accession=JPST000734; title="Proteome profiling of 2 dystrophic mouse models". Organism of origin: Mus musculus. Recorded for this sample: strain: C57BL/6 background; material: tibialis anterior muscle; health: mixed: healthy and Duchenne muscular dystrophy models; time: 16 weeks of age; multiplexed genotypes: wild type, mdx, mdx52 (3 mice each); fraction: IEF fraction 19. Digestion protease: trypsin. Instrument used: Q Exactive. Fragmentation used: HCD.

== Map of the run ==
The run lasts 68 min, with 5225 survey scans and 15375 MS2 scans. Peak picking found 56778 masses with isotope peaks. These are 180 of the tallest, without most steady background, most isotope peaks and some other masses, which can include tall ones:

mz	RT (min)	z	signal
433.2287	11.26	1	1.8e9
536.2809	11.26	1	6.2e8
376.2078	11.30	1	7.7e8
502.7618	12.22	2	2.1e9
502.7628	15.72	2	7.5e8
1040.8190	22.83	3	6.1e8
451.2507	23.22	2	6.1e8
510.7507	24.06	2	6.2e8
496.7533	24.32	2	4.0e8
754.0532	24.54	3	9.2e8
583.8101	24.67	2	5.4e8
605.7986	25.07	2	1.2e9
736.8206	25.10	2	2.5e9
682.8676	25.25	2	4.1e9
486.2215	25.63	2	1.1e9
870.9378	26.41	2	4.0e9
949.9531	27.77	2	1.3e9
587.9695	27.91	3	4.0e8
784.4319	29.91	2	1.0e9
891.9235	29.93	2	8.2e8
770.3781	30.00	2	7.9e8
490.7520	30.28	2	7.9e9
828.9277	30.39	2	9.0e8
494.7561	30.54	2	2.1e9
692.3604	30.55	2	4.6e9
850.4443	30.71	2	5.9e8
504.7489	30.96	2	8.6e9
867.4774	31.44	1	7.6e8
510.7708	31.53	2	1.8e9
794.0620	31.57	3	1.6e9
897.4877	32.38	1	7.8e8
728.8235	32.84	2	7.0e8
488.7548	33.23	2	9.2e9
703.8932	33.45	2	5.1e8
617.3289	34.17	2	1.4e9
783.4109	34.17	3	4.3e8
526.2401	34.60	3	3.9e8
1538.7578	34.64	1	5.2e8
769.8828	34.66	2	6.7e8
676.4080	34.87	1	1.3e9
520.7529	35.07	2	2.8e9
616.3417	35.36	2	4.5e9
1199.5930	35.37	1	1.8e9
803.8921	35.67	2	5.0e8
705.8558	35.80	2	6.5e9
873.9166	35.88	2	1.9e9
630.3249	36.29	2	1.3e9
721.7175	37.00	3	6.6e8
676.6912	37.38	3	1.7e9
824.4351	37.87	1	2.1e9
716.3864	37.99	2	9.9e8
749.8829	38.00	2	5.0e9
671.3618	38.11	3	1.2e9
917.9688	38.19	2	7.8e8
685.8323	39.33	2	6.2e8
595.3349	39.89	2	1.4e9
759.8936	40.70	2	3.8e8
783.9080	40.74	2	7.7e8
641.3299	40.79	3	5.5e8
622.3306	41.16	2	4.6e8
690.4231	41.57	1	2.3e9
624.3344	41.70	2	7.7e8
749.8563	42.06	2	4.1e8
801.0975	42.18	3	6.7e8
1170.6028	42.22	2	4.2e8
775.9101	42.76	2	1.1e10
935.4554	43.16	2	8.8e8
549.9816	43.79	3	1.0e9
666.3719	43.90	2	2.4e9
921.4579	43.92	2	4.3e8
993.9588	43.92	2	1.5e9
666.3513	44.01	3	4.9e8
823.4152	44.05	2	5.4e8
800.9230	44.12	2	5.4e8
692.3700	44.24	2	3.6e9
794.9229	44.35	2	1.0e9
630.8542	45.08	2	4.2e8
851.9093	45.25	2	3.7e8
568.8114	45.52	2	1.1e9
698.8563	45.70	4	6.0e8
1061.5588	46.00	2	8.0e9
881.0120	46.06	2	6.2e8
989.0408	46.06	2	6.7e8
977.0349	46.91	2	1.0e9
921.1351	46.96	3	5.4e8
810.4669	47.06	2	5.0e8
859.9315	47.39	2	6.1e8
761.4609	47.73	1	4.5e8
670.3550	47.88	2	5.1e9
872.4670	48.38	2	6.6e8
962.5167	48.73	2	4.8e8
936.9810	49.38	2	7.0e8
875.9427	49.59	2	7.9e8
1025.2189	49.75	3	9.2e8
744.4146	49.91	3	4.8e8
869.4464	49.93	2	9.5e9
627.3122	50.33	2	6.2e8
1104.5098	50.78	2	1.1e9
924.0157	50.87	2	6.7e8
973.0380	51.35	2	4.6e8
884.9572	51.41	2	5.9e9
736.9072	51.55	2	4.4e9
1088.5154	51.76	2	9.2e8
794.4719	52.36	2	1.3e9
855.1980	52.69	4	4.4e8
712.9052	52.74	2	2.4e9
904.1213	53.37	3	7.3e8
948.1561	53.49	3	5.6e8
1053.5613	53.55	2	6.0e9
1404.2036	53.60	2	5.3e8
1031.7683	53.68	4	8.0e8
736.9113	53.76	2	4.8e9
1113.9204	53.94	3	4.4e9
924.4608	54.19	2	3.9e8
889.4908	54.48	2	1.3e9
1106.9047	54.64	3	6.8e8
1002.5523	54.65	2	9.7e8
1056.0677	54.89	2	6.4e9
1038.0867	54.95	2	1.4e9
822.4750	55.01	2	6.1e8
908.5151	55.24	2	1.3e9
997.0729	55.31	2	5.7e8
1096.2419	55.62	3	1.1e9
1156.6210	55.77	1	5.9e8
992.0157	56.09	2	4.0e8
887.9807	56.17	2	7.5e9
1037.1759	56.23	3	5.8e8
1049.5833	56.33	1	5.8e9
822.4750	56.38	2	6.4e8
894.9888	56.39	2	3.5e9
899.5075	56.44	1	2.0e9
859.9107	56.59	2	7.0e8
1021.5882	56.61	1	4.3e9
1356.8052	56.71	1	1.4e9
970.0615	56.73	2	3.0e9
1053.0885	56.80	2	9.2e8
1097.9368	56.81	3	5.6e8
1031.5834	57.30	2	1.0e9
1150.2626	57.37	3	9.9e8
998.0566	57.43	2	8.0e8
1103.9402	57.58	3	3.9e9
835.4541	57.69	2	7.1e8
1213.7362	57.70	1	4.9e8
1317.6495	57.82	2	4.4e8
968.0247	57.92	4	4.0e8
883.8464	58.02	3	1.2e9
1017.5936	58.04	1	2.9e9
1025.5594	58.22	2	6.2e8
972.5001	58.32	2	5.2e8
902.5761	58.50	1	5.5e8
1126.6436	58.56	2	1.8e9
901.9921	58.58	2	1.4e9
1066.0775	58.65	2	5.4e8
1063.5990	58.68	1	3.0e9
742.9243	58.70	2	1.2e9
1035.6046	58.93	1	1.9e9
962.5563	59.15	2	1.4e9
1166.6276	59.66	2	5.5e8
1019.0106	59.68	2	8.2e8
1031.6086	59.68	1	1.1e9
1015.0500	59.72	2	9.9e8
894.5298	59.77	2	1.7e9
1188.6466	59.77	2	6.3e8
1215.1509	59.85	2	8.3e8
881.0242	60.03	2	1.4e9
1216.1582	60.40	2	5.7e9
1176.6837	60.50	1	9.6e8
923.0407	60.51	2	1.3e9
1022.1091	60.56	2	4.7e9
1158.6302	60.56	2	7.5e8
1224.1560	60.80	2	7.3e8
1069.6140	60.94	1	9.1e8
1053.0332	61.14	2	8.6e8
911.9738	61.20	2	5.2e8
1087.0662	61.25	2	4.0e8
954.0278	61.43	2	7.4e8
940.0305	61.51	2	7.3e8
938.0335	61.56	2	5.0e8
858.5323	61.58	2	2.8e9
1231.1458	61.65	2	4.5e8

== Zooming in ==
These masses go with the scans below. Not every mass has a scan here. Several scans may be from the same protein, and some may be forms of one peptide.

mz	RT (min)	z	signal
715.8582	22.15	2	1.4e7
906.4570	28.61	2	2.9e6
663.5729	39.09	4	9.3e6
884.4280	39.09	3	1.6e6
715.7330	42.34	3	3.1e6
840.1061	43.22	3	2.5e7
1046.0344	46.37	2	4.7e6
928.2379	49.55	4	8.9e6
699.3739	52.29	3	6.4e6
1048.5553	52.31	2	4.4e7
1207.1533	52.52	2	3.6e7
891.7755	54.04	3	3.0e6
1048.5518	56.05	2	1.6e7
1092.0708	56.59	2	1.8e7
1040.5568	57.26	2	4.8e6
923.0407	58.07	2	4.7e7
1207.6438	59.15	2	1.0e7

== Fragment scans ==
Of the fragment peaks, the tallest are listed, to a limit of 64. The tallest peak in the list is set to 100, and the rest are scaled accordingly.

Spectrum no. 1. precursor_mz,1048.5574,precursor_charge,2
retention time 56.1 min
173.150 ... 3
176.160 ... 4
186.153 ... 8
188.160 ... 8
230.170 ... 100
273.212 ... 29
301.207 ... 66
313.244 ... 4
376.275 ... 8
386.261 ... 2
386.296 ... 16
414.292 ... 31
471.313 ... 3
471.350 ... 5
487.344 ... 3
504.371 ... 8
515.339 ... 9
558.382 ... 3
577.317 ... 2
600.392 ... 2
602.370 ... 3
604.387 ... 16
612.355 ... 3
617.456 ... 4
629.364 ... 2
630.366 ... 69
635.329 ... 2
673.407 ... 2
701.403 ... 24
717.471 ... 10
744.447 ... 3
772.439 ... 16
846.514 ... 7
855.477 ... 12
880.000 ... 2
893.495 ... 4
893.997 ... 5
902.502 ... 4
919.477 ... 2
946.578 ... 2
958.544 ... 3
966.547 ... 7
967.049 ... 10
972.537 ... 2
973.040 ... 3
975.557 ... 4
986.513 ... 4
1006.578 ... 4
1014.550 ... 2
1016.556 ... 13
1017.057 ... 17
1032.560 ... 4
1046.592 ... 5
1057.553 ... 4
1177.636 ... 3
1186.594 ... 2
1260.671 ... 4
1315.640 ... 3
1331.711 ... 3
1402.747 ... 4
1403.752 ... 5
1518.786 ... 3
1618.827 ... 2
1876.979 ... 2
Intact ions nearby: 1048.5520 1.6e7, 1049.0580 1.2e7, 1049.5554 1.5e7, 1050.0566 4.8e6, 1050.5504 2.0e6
Ion assignments: 230.170 is whole tag, 273.212 is a1, 301.207 is b1, 376.275 is y1, 386.296 is a2, 414.292 is b2, 487.344 is a3, 515.339 is b3, 602.370 is a4, 604.387 is y2, 612.355 is b4-18, 630.366 is b4, 673.407 is a5, 701.403 is b5, 717.471 is y3, 744.447 is a6, 772.439 is b6, 846.514 is y4, 855.477 is b7-64, 919.477 is b7, 975.557 is y5, 986.513 is b8-64, 1016.556 is p-64^2+, 1017.057 is p-64^2+ 13C, 1046.592 is y6, 1057.553 is b9-64, 1177.636 is y7, 1186.594 is b10-64, 1260.671 is y8-64, 1315.640 is b11-64, 1331.711 is y9-64, 1402.747 is y10-64, 1403.752 is y10-64 13C, 1618.827 is y12-64
Likeliest peptide: (+229.16)-AITDAAM(+15.99)MAEELK(+100.02)K(+229.16)
How sure: strong

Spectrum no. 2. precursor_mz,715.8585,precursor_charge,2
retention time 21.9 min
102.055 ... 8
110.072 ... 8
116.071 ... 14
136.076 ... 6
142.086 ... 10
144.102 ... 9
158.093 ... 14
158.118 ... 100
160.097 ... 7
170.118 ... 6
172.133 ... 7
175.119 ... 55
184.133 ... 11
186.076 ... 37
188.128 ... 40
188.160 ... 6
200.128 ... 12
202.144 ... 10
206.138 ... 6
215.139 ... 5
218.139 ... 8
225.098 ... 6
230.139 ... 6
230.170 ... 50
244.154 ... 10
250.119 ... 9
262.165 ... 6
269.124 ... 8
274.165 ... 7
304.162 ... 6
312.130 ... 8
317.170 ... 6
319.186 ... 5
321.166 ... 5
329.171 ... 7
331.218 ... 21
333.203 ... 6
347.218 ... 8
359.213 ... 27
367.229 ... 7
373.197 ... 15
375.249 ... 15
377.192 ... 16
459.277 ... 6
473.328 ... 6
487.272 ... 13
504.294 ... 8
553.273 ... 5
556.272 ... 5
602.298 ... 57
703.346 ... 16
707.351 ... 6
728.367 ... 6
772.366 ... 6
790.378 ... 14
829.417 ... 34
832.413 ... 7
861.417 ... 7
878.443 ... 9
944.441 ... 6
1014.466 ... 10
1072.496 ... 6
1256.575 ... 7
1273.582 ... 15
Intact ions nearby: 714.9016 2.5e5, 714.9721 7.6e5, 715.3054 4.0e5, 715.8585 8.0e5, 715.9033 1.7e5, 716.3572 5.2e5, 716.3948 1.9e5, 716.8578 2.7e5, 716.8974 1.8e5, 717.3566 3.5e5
Ion assignments: 102.055 is imm(E), 110.072 is imm(H), 158.093 is y1-17, 175.119 is y1, 230.170 is whole tag, 304.162 is y2, 312.130 is int. SAH(+15.99), 331.218 is a1, 359.213 is b1, 459.277 is a2, 487.272 is b2, 553.273 is y4-17, 602.298 is b3, 703.346 is b4, 728.367 is y6, 772.366 is b5-18, 790.378 is b5, 829.417 is y7, 861.417 is b6, 944.441 is y8, 1014.466 is b7, 1072.496 is y9
Likeliest peptide: (+229.16)-EQDTSAH(+15.99)LER
How sure: strong

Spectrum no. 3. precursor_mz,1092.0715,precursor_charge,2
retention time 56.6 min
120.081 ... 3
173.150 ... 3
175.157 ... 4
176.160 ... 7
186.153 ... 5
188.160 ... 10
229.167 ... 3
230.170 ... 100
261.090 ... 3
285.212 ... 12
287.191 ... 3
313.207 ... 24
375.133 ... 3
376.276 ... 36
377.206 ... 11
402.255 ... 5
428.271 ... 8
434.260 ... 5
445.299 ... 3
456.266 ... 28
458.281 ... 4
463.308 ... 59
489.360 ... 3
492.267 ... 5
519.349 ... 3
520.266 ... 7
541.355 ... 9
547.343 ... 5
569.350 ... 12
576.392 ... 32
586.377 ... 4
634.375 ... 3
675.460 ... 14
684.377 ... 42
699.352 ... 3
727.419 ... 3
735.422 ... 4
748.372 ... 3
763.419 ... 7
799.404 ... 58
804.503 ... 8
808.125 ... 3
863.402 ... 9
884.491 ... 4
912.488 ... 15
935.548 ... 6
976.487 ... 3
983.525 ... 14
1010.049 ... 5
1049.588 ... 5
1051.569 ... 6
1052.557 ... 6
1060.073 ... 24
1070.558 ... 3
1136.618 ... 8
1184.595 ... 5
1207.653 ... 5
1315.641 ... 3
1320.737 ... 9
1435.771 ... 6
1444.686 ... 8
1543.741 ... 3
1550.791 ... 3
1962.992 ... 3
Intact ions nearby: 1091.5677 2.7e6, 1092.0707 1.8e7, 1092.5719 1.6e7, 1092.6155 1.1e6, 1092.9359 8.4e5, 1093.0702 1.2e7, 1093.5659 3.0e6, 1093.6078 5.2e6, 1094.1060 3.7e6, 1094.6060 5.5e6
Ion assignments: 230.170 is whole tag, 375.133 is int. NME, 376.276 is y1, 377.206 is b1, 445.299 is y2-18, 456.266 is b2-64, 463.308 is y2, 492.267 is a2, 520.266 is b2, 569.350 is b3-64, 576.392 is y3, 675.460 is y4, 684.377 is b4-64, 748.372 is b4, 799.404 is b5-64, 804.503 is y5, 863.402 is b5, 912.488 is b6-64, 935.548 is y6, 976.487 is b6, 983.525 is b7-64, 1049.588 is y7, 1060.073 is p-64^2+, 1070.558 is b8-64, 1136.618 is y8, 1184.595 is b9-64, 1207.653 is y9, 1315.641 is b10-64, 1320.737 is y10, 1435.771 is y11, 1444.686 is b11-64, 1550.791 is y12
Likeliest peptide: (+229.16)-M(+15.99)E(+14.02)IDDLASNMEVISK(+229.16)
How sure: strong

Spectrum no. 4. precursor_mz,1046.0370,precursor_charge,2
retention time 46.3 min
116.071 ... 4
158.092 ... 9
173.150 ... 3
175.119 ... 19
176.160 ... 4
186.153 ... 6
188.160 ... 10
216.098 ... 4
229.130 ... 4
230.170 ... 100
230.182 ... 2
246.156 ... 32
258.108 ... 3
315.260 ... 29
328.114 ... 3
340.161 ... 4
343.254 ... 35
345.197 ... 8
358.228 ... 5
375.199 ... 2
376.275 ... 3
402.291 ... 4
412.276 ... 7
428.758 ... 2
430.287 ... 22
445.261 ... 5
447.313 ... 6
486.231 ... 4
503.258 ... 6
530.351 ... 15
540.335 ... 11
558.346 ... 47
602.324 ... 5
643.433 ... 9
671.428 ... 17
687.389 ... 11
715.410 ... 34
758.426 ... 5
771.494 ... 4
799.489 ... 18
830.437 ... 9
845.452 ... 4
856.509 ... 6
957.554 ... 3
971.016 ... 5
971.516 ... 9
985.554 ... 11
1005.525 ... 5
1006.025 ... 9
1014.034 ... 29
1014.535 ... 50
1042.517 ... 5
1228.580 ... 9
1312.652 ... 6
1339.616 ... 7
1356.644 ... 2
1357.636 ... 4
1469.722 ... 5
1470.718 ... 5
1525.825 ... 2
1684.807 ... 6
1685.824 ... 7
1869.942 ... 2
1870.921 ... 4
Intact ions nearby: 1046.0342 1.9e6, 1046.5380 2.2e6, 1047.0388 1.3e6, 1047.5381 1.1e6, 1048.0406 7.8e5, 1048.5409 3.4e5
Ion assignments: 158.092 is y1-17, 175.119 is y1, 216.098 is int. SQ, 229.130 is y2-17, 230.170 is whole tag, 246.156 is y2, 258.108 is int. QE, 315.260 is a1, 343.254 is b1, 375.199 is y3, 402.291 is a2, 412.276 is b2-18, 430.287 is b2, 486.231 is y4-17, 503.258 is y4, 530.351 is a3, 540.335 is b3-18, 558.346 is b3, 602.324 is y5, 643.433 is a4, 671.428 is b4, 715.410 is y6, 771.494 is a5, 799.489 is b5, 830.437 is y7, 856.509 is b6, 957.554 is a7, 985.554 is b7, 1014.034 is p-64^2+, 1014.535 is p-64^2+ 13C, 1042.517 is y9-64, 1228.580 is y11-64, 1312.652 is b10-64, 1356.644 is y12-64, 1469.722 is y13-64, 1470.718 is y13-64 13C, 1684.807 is y15-64, 1685.824 is y15-64 13C
Likeliest peptide: (+229.16)-ISQIQGEM(+15.99)EDIVQEAR
How sure: very strong

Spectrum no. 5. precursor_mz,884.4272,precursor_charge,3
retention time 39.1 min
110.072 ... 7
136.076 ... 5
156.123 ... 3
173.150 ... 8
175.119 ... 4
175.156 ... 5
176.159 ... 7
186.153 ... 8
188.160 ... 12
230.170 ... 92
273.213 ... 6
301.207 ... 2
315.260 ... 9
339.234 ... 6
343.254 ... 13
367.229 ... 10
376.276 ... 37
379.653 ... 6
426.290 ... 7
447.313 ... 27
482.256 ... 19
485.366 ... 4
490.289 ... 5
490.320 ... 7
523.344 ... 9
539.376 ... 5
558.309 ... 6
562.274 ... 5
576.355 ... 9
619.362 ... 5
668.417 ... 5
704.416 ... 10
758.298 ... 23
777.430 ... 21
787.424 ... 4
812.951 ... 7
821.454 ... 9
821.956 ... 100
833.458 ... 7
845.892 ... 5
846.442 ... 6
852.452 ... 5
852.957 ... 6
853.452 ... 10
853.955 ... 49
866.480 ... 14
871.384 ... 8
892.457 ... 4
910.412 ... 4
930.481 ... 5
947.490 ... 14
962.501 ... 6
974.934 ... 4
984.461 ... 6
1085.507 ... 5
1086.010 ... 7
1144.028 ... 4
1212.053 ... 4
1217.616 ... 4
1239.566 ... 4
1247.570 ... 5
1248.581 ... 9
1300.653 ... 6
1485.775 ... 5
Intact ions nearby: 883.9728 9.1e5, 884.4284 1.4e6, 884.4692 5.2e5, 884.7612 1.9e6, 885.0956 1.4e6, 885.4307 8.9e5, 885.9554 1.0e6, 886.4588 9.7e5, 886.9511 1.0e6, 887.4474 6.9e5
Ion assignments: none
Likeliest peptide: no reliable match

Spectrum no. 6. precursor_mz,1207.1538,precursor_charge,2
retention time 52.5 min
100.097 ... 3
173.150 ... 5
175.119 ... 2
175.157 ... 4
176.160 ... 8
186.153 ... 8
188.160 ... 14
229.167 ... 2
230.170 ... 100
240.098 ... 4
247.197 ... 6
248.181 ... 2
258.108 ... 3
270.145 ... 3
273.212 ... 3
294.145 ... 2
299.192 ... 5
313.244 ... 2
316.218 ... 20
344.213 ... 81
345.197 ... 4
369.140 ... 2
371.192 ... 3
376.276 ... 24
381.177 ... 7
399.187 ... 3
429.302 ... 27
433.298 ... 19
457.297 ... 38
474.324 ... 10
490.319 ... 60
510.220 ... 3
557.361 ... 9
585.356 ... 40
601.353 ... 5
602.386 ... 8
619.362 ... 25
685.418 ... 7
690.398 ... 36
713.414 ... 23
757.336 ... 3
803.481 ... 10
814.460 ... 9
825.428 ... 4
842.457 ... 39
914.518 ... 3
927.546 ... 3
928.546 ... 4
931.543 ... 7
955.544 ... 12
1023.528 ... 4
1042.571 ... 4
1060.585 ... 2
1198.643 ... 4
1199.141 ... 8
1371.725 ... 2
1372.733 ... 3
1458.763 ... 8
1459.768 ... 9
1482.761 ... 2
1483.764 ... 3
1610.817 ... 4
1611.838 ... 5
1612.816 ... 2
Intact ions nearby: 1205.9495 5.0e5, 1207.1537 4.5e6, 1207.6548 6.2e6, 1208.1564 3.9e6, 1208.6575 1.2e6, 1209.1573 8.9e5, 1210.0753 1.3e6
Ion assignments: 230.170 is whole tag, 240.098 is int. QE-18, 258.108 is int. QE, 316.218 is a1, 344.213 is b1, 371.192 is int. QEI, 376.276 is y1, 399.187 is int. SD(-18.01)LT, 429.302 is a2, 433.298 is y2, 457.297 is b2, 490.319 is y3, 557.361 is a3, 585.356 is b3, 601.353 is y4-18, 619.362 is y4, 685.418 is a4, 690.398 is y5, 713.414 is b4, 803.481 is y6, 814.460 is a5, 825.428 is b5-17, 842.457 is b5, 914.518 is y7-17, 927.546 is a6, 928.546 is a6 13C, 931.543 is y7, 955.544 is b6, 1042.571 is b7, 1060.585 is y8, 1198.643 is p-17^2+, 1199.141 is p-17^2+ 13C, 1371.725 is y11, 1372.733 is y11 13C, 1458.763 is y12, 1459.768 is y12 13C, 1482.761 is b11, 1483.764 is b11 13C, 1610.817 is b12
Likeliest peptide: (+229.16)-NLQQEISD(-18.01)LTEQIAEGGK(+229.16)
How sure: moderate
Next best: (+229.16)-NLQQEISDLT(-18.01)EQIAEGGK(+229.16) (very weak)
The peaks do not settle the modification site.

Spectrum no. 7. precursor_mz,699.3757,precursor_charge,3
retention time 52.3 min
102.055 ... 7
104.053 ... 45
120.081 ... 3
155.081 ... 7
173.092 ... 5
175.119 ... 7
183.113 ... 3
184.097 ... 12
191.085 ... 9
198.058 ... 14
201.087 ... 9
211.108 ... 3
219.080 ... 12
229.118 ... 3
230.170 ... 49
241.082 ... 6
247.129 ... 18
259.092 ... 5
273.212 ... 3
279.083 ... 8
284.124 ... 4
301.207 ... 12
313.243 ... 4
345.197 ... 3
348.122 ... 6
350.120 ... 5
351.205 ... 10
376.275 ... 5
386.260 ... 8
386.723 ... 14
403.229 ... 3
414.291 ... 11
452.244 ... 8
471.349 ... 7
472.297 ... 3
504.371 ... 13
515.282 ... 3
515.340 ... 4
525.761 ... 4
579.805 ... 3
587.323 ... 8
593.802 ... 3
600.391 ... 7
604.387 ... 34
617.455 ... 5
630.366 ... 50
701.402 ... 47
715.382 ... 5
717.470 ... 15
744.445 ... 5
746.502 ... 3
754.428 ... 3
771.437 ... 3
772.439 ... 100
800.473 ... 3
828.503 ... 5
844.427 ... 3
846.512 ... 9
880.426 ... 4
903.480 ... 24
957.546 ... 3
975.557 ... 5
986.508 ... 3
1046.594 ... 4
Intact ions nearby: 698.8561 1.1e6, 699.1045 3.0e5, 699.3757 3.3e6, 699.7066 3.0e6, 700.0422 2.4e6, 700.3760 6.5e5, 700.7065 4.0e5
Same neutral mass as scan 1, in a different charge state, but 4 min earlier. A modification may sit on another residue here, which would move the fragments between the two sites. Shared peaks include that scan's b5, b6, y1, y2, y3, y4, y5 and y6.
Ion assignments: 102.055 is imm(E), 104.053 is imm(M), 173.092 is int. AE-28, 191.085 is int. M(+15.99)A-28, 201.087 is int. AE, 219.080 is int. M(+15.99)A, 230.170 is whole tag, 241.082 is int. EE-18, 259.092 is int. EE, 273.212 is a1, 279.083 is int. MM(+15.99), 301.207 is b1, 348.122 is int. M(+15.99)AE, 350.120 is int. AMM(+15.99), 376.275 is y1, 414.291 is b2, 515.282 is y6-17^2+, 515.340 is b3, 604.387 is y2, 630.366 is b4, 701.402 is b5, 717.470 is y3, 744.445 is a6, 754.428 is b6-18, 772.439 is b6, 828.503 is y4-18, 846.512 is y4, 903.480 is b7, 957.546 is y5-18, 975.557 is y5, 1046.594 is y6
Likeliest peptide: (+229.16)-AITDAAMM(+15.99)AEELK(+100.02)K(+229.16)
How sure: strong

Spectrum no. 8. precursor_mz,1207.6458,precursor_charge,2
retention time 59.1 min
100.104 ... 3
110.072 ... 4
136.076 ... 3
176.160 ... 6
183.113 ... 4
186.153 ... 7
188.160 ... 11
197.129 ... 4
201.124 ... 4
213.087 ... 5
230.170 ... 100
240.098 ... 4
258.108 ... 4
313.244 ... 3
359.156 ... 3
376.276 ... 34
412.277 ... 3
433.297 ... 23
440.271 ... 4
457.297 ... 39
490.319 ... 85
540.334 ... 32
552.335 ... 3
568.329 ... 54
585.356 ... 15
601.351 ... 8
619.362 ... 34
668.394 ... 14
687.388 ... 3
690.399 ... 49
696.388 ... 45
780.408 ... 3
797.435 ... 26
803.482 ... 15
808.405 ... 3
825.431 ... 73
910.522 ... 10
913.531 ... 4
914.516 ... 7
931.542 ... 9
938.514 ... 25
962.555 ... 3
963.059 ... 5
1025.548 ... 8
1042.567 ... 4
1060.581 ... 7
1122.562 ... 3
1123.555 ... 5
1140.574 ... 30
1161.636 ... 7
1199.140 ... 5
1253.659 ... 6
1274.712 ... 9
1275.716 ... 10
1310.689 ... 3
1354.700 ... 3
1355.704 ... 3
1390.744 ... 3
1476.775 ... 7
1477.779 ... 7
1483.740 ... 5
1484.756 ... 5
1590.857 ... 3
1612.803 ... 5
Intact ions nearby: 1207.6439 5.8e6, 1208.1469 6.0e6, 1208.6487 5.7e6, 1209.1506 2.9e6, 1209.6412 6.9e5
Ion assignments: 183.113 is int. IS-18, 201.124 is int. IS, 230.170 is whole tag, 240.098 is int. QQ(-17.03), 258.108 is int. EQ, 359.156 is int. TEQ, 376.276 is y1, 433.297 is y2, 440.271 is b2-17, 457.297 is b2, 490.319 is y3, 568.329 is b3-17, 585.356 is b3, 601.351 is y4-18, 619.362 is y4, 668.394 is a4, 690.399 is y5, 696.388 is b4, 797.435 is a5, 803.482 is y6, 808.405 is b5-17, 825.431 is b5, 910.522 is a6, 913.531 is y7-18, 914.516 is y7-17, 931.542 is y7, 938.514 is b6, 1025.548 is b7, 1042.567 is y8-18, 1060.581 is y8, 1122.562 is b8-18, 1123.555 is b8-17, 1140.574 is b8, 1161.636 is y9, 1199.140 is p-17^2+, 1253.659 is b9, 1274.712 is y10, 1275.716 is y10 13C, 1354.700 is b10, 1355.704 is b10 13C, 1476.775 is y12, 1477.779 is y12 13C, 1483.740 is b11
Likeliest peptide: (+229.16)-NLQQ(-17.03)EISDLTEQIAEGGK(+229.16)
How sure: weak
Next best: (+229.16)-NLQ(-17.03)QEISDLTEQIAEGGK(+229.16) (very weak)
The peaks do not settle the modification site.

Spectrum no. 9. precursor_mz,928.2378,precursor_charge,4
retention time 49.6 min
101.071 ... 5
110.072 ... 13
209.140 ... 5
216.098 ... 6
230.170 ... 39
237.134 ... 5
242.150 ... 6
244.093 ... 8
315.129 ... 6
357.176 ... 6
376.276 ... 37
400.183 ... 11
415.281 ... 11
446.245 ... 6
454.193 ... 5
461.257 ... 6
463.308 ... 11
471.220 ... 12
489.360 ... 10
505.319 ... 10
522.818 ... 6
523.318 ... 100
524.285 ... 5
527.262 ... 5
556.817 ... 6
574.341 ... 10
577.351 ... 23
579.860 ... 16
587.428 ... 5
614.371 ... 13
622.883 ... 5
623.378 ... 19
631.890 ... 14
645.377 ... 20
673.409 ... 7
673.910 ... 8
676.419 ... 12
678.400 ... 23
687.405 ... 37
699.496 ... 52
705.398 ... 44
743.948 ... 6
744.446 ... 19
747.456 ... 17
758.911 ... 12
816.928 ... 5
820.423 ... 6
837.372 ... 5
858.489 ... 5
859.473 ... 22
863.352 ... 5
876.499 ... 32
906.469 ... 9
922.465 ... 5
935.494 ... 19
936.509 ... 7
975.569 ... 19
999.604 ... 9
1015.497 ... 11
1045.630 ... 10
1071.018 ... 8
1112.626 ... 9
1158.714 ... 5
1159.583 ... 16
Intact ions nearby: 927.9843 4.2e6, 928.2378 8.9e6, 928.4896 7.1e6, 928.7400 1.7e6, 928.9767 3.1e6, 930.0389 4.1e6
Ion assignments: 101.071 is imm(Q), 216.098 is int. SQ, 230.170 is whole tag, 242.150 is int. QI, 315.129 is int. QGE, 357.176 is int. VQE, 376.276 is y1, 415.281 is b3^2+, 505.319 is y2, 523.318 is b5^2+, 524.285 is y7^2+, 579.860 is b6^2+, 587.428 is b1, 614.371 is b7-18^2+, 623.378 is b7^2+, 678.400 is b8-18^2+, 687.405 is b8^2+, 705.398 is y4, 743.948 is b9^2+, 744.446 is b9^2+ 13C, 758.911 is y11^2+, 820.423 is y5, 1045.630 is b5, 1158.714 is b6, 1159.583 is y8-17
Likeliest peptide: (+229.16)-K(+229.16)LETDISQIQGEM(+15.99)EDIVQEARN(+0.98)AEEK(+229.16) picked at isotope +2
How sure: strong

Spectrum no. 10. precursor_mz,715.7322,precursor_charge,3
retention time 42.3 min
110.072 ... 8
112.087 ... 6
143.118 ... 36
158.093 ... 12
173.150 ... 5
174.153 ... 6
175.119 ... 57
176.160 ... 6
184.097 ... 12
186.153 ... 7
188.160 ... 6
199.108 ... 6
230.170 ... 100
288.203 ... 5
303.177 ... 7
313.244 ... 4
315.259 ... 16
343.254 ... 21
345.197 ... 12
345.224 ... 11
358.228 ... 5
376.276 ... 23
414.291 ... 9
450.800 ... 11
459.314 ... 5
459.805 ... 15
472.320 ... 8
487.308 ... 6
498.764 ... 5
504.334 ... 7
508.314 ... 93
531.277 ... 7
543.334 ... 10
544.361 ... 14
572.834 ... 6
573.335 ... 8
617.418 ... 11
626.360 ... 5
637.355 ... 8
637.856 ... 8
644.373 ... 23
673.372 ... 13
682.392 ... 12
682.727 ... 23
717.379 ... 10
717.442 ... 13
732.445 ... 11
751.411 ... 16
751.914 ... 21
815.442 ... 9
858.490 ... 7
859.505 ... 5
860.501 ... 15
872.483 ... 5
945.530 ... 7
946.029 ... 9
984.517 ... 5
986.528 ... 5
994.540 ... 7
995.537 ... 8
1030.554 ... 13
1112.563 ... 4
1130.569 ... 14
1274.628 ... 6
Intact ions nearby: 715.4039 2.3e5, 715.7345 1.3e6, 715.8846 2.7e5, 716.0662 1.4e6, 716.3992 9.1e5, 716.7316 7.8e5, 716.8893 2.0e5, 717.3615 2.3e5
Ion assignments: 112.087 is imm(R-17), 158.093 is y1-17, 175.119 is y1, 230.170 is whole tag, 315.259 is a1, 343.254 is b1, 414.291 is b2, 450.800 is b4^2+, 508.314 is b5^2+, 543.334 is b3, 572.834 is b6^2+, 573.335 is b6^2+ 13C, 626.360 is y4-18, 637.355 is b7^2+, 637.856 is b7^2+ 13C, 644.373 is y4, 673.372 is int. AEK(+229.16)D, 751.411 is b9^2+, 751.914 is b9^2+ 13C, 815.442 is b10^2+, 872.483 is y6, 1112.563 is y8-18, 1130.569 is y8
Likeliest peptide: (+229.16)-IAEK(+229.16)DEEIDQLK(+100.02)R
How sure: strong

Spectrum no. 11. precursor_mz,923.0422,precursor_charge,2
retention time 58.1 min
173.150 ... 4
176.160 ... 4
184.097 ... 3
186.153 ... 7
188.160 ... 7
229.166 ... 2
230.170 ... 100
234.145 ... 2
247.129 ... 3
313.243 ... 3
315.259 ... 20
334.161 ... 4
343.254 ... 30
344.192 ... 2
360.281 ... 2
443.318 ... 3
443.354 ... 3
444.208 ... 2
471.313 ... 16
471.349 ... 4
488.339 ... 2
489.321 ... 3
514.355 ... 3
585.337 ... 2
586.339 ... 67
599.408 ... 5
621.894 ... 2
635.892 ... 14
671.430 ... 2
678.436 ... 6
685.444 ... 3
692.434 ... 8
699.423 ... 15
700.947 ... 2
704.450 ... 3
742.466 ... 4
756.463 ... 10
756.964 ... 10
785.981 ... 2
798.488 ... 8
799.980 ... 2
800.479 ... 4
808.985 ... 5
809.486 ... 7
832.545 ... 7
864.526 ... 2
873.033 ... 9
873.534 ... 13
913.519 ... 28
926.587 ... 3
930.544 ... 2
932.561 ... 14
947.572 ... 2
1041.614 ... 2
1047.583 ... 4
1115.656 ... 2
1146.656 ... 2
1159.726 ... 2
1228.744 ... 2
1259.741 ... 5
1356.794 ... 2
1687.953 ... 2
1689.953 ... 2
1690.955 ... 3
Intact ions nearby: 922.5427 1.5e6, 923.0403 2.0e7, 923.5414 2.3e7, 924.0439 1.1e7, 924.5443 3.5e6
Ion assignments: 230.170 is whole tag, 315.259 is a1, 343.254 is b1, 443.318 is a2, 471.313 is b2, 586.339 is b3, 671.430 is a4, 699.423 is b4, 704.450 is y4, 798.488 is b5, 913.519 is b6, 932.561 is y5, 1047.583 is y6, 1146.656 is y7, 1259.741 is y8
Likeliest peptide: (+229.16)-LQDLVDK(+100.02)LQSK(+229.16)
How sure: strong

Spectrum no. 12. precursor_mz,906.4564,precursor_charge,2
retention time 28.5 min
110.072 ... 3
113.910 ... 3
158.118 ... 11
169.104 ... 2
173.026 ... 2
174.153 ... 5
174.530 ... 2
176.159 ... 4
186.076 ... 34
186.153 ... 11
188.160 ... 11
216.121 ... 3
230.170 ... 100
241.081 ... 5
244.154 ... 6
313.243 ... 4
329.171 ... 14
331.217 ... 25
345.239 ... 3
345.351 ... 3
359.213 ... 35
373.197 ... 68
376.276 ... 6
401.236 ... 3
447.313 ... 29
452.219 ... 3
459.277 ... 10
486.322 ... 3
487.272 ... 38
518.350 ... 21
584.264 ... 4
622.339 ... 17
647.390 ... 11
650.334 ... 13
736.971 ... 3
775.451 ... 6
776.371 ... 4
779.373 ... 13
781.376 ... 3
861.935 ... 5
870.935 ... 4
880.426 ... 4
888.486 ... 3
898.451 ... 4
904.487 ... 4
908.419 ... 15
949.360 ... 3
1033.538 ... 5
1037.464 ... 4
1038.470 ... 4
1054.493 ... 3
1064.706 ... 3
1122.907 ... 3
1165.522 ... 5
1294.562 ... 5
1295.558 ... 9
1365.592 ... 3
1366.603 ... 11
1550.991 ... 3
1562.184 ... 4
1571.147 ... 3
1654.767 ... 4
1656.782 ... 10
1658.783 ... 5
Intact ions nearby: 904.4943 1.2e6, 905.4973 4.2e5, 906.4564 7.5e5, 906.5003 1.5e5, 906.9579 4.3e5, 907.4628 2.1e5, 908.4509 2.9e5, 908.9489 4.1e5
Ion assignments: 230.170 is whole tag, 331.217 is a1, 359.213 is b1, 447.313 is y2, 459.277 is a2, 487.272 is b2, 518.350 is y3, 622.339 is a3, 647.390 is y4, 650.334 is b3, 775.451 is y5, 779.373 is b4, 861.935 is b10^2+, 880.426 is a5, 904.487 is y6, 908.419 is b5, 1033.538 is y7, 1037.464 is b6, 1038.470 is b6 13C, 1165.522 is b7, 1294.562 is b8, 1365.592 is b9
Likeliest peptide: (+229.16)-EQYEEEQEAK(+229.16)A
How sure: very strong

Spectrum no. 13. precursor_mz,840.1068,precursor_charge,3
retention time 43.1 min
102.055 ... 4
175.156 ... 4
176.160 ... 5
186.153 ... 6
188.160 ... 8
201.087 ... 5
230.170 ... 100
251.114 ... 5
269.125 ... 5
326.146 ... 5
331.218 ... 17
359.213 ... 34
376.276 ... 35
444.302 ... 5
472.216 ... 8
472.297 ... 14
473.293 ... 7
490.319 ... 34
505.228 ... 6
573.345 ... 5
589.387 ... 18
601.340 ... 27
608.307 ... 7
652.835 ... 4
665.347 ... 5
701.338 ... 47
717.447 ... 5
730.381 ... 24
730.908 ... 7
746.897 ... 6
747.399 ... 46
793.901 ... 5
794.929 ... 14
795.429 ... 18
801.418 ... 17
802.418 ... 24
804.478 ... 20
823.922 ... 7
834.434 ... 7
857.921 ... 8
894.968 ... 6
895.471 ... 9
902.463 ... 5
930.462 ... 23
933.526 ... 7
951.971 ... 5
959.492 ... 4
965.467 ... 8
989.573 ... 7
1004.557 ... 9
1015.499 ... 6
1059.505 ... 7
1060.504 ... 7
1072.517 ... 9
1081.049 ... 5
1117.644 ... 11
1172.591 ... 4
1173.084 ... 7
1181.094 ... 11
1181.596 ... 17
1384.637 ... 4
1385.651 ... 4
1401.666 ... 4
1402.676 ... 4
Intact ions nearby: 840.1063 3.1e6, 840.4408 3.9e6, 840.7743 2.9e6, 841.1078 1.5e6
Ion assignments: 102.055 is imm(E), 201.087 is int. EA, 230.170 is whole tag, 331.218 is a1, 359.213 is b1, 376.276 is y1, 444.302 is a2, 472.216 is int. ERAD, 472.297 is b2, 473.293 is y2-17, 490.319 is y2, 573.345 is a3, 589.387 is y3, 601.340 is b3, 608.307 is b8^2+, 701.338 is b10^2+, 717.447 is y4, 730.381 is b4, 794.929 is y12^2+, 795.429 is y12^2+ 13C, 801.418 is b5, 804.478 is y5, 834.434 is p-17^3+, 857.921 is b13^2+, 894.968 is y14^2+, 895.471 is y14^2+ 13C, 902.463 is a6, 930.462 is b6, 933.526 is y6, 959.492 is y15^2+, 965.467 is b15^2+, 1004.557 is y7, 1015.499 is y16-17^2+, 1059.505 is b7, 1060.504 is b7 13C, 1117.644 is y8, 1384.637 is b10-17, 1385.651 is b10-17 13C, 1401.666 is b10, 1402.676 is b10 13C
Likeliest peptide: (+229.16)-ELEEAEERADIAESQVNK(+229.16)
How sure: very strong

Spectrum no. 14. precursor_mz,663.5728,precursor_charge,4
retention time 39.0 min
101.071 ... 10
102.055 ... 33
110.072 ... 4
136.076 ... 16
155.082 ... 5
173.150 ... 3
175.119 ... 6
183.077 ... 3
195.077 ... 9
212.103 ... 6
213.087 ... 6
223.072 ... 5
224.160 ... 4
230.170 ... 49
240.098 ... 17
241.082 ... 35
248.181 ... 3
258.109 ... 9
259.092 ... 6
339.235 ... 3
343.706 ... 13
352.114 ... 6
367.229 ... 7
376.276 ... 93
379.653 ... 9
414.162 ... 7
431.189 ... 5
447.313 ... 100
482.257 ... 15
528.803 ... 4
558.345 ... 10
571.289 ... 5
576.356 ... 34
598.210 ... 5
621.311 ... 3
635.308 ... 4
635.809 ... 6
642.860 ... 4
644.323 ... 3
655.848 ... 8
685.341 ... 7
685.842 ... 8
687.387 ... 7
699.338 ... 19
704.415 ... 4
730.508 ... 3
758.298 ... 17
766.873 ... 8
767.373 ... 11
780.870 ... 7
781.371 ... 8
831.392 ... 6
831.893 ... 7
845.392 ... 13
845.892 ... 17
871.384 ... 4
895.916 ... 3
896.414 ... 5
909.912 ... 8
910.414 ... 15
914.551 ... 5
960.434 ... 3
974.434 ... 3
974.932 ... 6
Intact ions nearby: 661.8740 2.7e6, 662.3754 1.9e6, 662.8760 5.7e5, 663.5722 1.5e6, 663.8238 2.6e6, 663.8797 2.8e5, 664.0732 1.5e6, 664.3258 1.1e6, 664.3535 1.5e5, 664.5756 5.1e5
Ion assignments: none
Likeliest peptide: no reliable match

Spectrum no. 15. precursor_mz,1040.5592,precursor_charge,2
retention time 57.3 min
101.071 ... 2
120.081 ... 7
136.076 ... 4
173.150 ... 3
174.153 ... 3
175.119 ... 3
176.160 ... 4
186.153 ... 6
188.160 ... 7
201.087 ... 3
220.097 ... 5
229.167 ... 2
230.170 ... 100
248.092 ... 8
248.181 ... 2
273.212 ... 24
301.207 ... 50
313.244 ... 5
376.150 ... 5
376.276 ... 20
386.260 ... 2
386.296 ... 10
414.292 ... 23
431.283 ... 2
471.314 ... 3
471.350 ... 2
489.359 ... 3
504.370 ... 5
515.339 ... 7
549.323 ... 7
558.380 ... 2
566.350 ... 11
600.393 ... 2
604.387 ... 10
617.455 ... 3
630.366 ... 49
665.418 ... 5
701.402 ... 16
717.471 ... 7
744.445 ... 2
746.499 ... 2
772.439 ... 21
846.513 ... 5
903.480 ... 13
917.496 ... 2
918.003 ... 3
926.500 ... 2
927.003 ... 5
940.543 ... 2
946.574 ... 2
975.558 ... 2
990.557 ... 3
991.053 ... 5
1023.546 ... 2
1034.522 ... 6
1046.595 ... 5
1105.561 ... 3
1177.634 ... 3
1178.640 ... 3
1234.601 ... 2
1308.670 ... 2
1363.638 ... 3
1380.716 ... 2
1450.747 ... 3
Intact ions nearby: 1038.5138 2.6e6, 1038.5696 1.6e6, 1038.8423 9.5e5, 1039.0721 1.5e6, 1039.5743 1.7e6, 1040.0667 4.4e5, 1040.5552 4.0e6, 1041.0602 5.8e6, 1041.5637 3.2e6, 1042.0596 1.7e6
Relative to scan 1, the neutral mass is about 16.00 Da lighter. Recurring here: scan 1's b6, y1, y2, y3, y4, y5, y6 and y7. Shifted by that mass: scan 1's b7 to 903.480.
Ion assignments: 201.087 is int. AE, 230.170 is whole tag, 273.212 is a1, 301.207 is b1, 376.276 is y1, 386.296 is a2, 414.292 is b2, 515.339 is b3, 604.387 is y2, 630.366 is b4, 701.402 is b5, 717.471 is y3, 744.445 is a6, 772.439 is b6, 846.513 is y4, 903.480 is b7, 975.558 is y5, 1034.522 is b8, 1046.595 is y6, 1105.561 is b9, 1177.634 is y7, 1178.640 is y7 13C, 1234.601 is b10, 1308.670 is y8, 1363.638 is b11, 1450.747 is y10
Likeliest peptide: (+229.16)-AITDAAMMAEELK(+100.02)K(+229.16)
How sure: strong

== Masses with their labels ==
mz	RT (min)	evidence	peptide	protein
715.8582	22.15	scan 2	(+229.16)-EQDTSAH(+15.99)LER	Myh1 (or a close relative)
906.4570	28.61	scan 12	(+229.16)-EQYEEEQEAK(+229.16)A	Myh1 (or a close relative)
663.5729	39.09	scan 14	not assigned	-
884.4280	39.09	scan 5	not assigned	-
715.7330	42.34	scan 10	(+229.16)-IAEK(+229.16)DEEIDQLK(+100.02)R	Myh1 (or a close relative)
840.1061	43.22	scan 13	(+229.16)-ELEEAEERADIAESQVNK(+229.16)	Myh1 (or a close relative)
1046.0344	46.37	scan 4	(+229.16)-ISQIQGEM(+15.99)EDIVQEAR	Myh1 (or a close relative)
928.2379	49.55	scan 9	(+229.16)-K(+229.16)LETDISQIQGEM(+15.99)EDIVQEARN(+0.98)AEEK(+229.16) picked at isotope +2	Myh1 (or a close relative)
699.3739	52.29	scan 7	(+229.16)-AITDAAMM(+15.99)AEELK(+100.02)K(+229.16)	Myh1 (or a close relative)
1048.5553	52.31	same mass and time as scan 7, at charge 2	(+229.16)-AITDAAMM(+15.99)AEELK(+100.02)K(+229.16)	Myh1 (or a close relative)
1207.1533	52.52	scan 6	(+229.16)-NLQQEISD(-18.01)LTEQIAEGGK(+229.16) (site uncertain)	Myh1 (or a close relative)
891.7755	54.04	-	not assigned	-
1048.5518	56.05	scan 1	(+229.16)-AITDAAM(+15.99)MAEELK(+100.02)K(+229.16)	Myh1 (or a close relative)
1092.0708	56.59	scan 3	(+229.16)-M(+15.99)E(+14.02)IDDLASNMEVISK(+229.16)	Myh1
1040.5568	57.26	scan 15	(+229.16)-AITDAAMMAEELK(+100.02)K(+229.16)	Myh1 (or a close relative)
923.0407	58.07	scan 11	(+229.16)-LQDLVDK(+100.02)LQSK(+229.16)	Myh1
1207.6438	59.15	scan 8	(+229.16)-NLQQ(-17.03)EISDLTEQIAEGGK(+229.16) (only a guess)	Myh1 (or a close relative), if the peptide is right

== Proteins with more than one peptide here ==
- Scans 1, 2, 3, 4, 6, 7, 9, 10, 11, 12, 13 and 15: 10 peptides of Myosin-1 (Myh1, Q5SX40). These scans cover residues 1233-1247, 1352-1362, 1511-1528, 1583-1595, 1736-1761, 1765-1788, 1871-1881 and 1909-1926 of its 1942 residues. 8 of the peptides could also come from a close relative. Scan 8 may belong here too.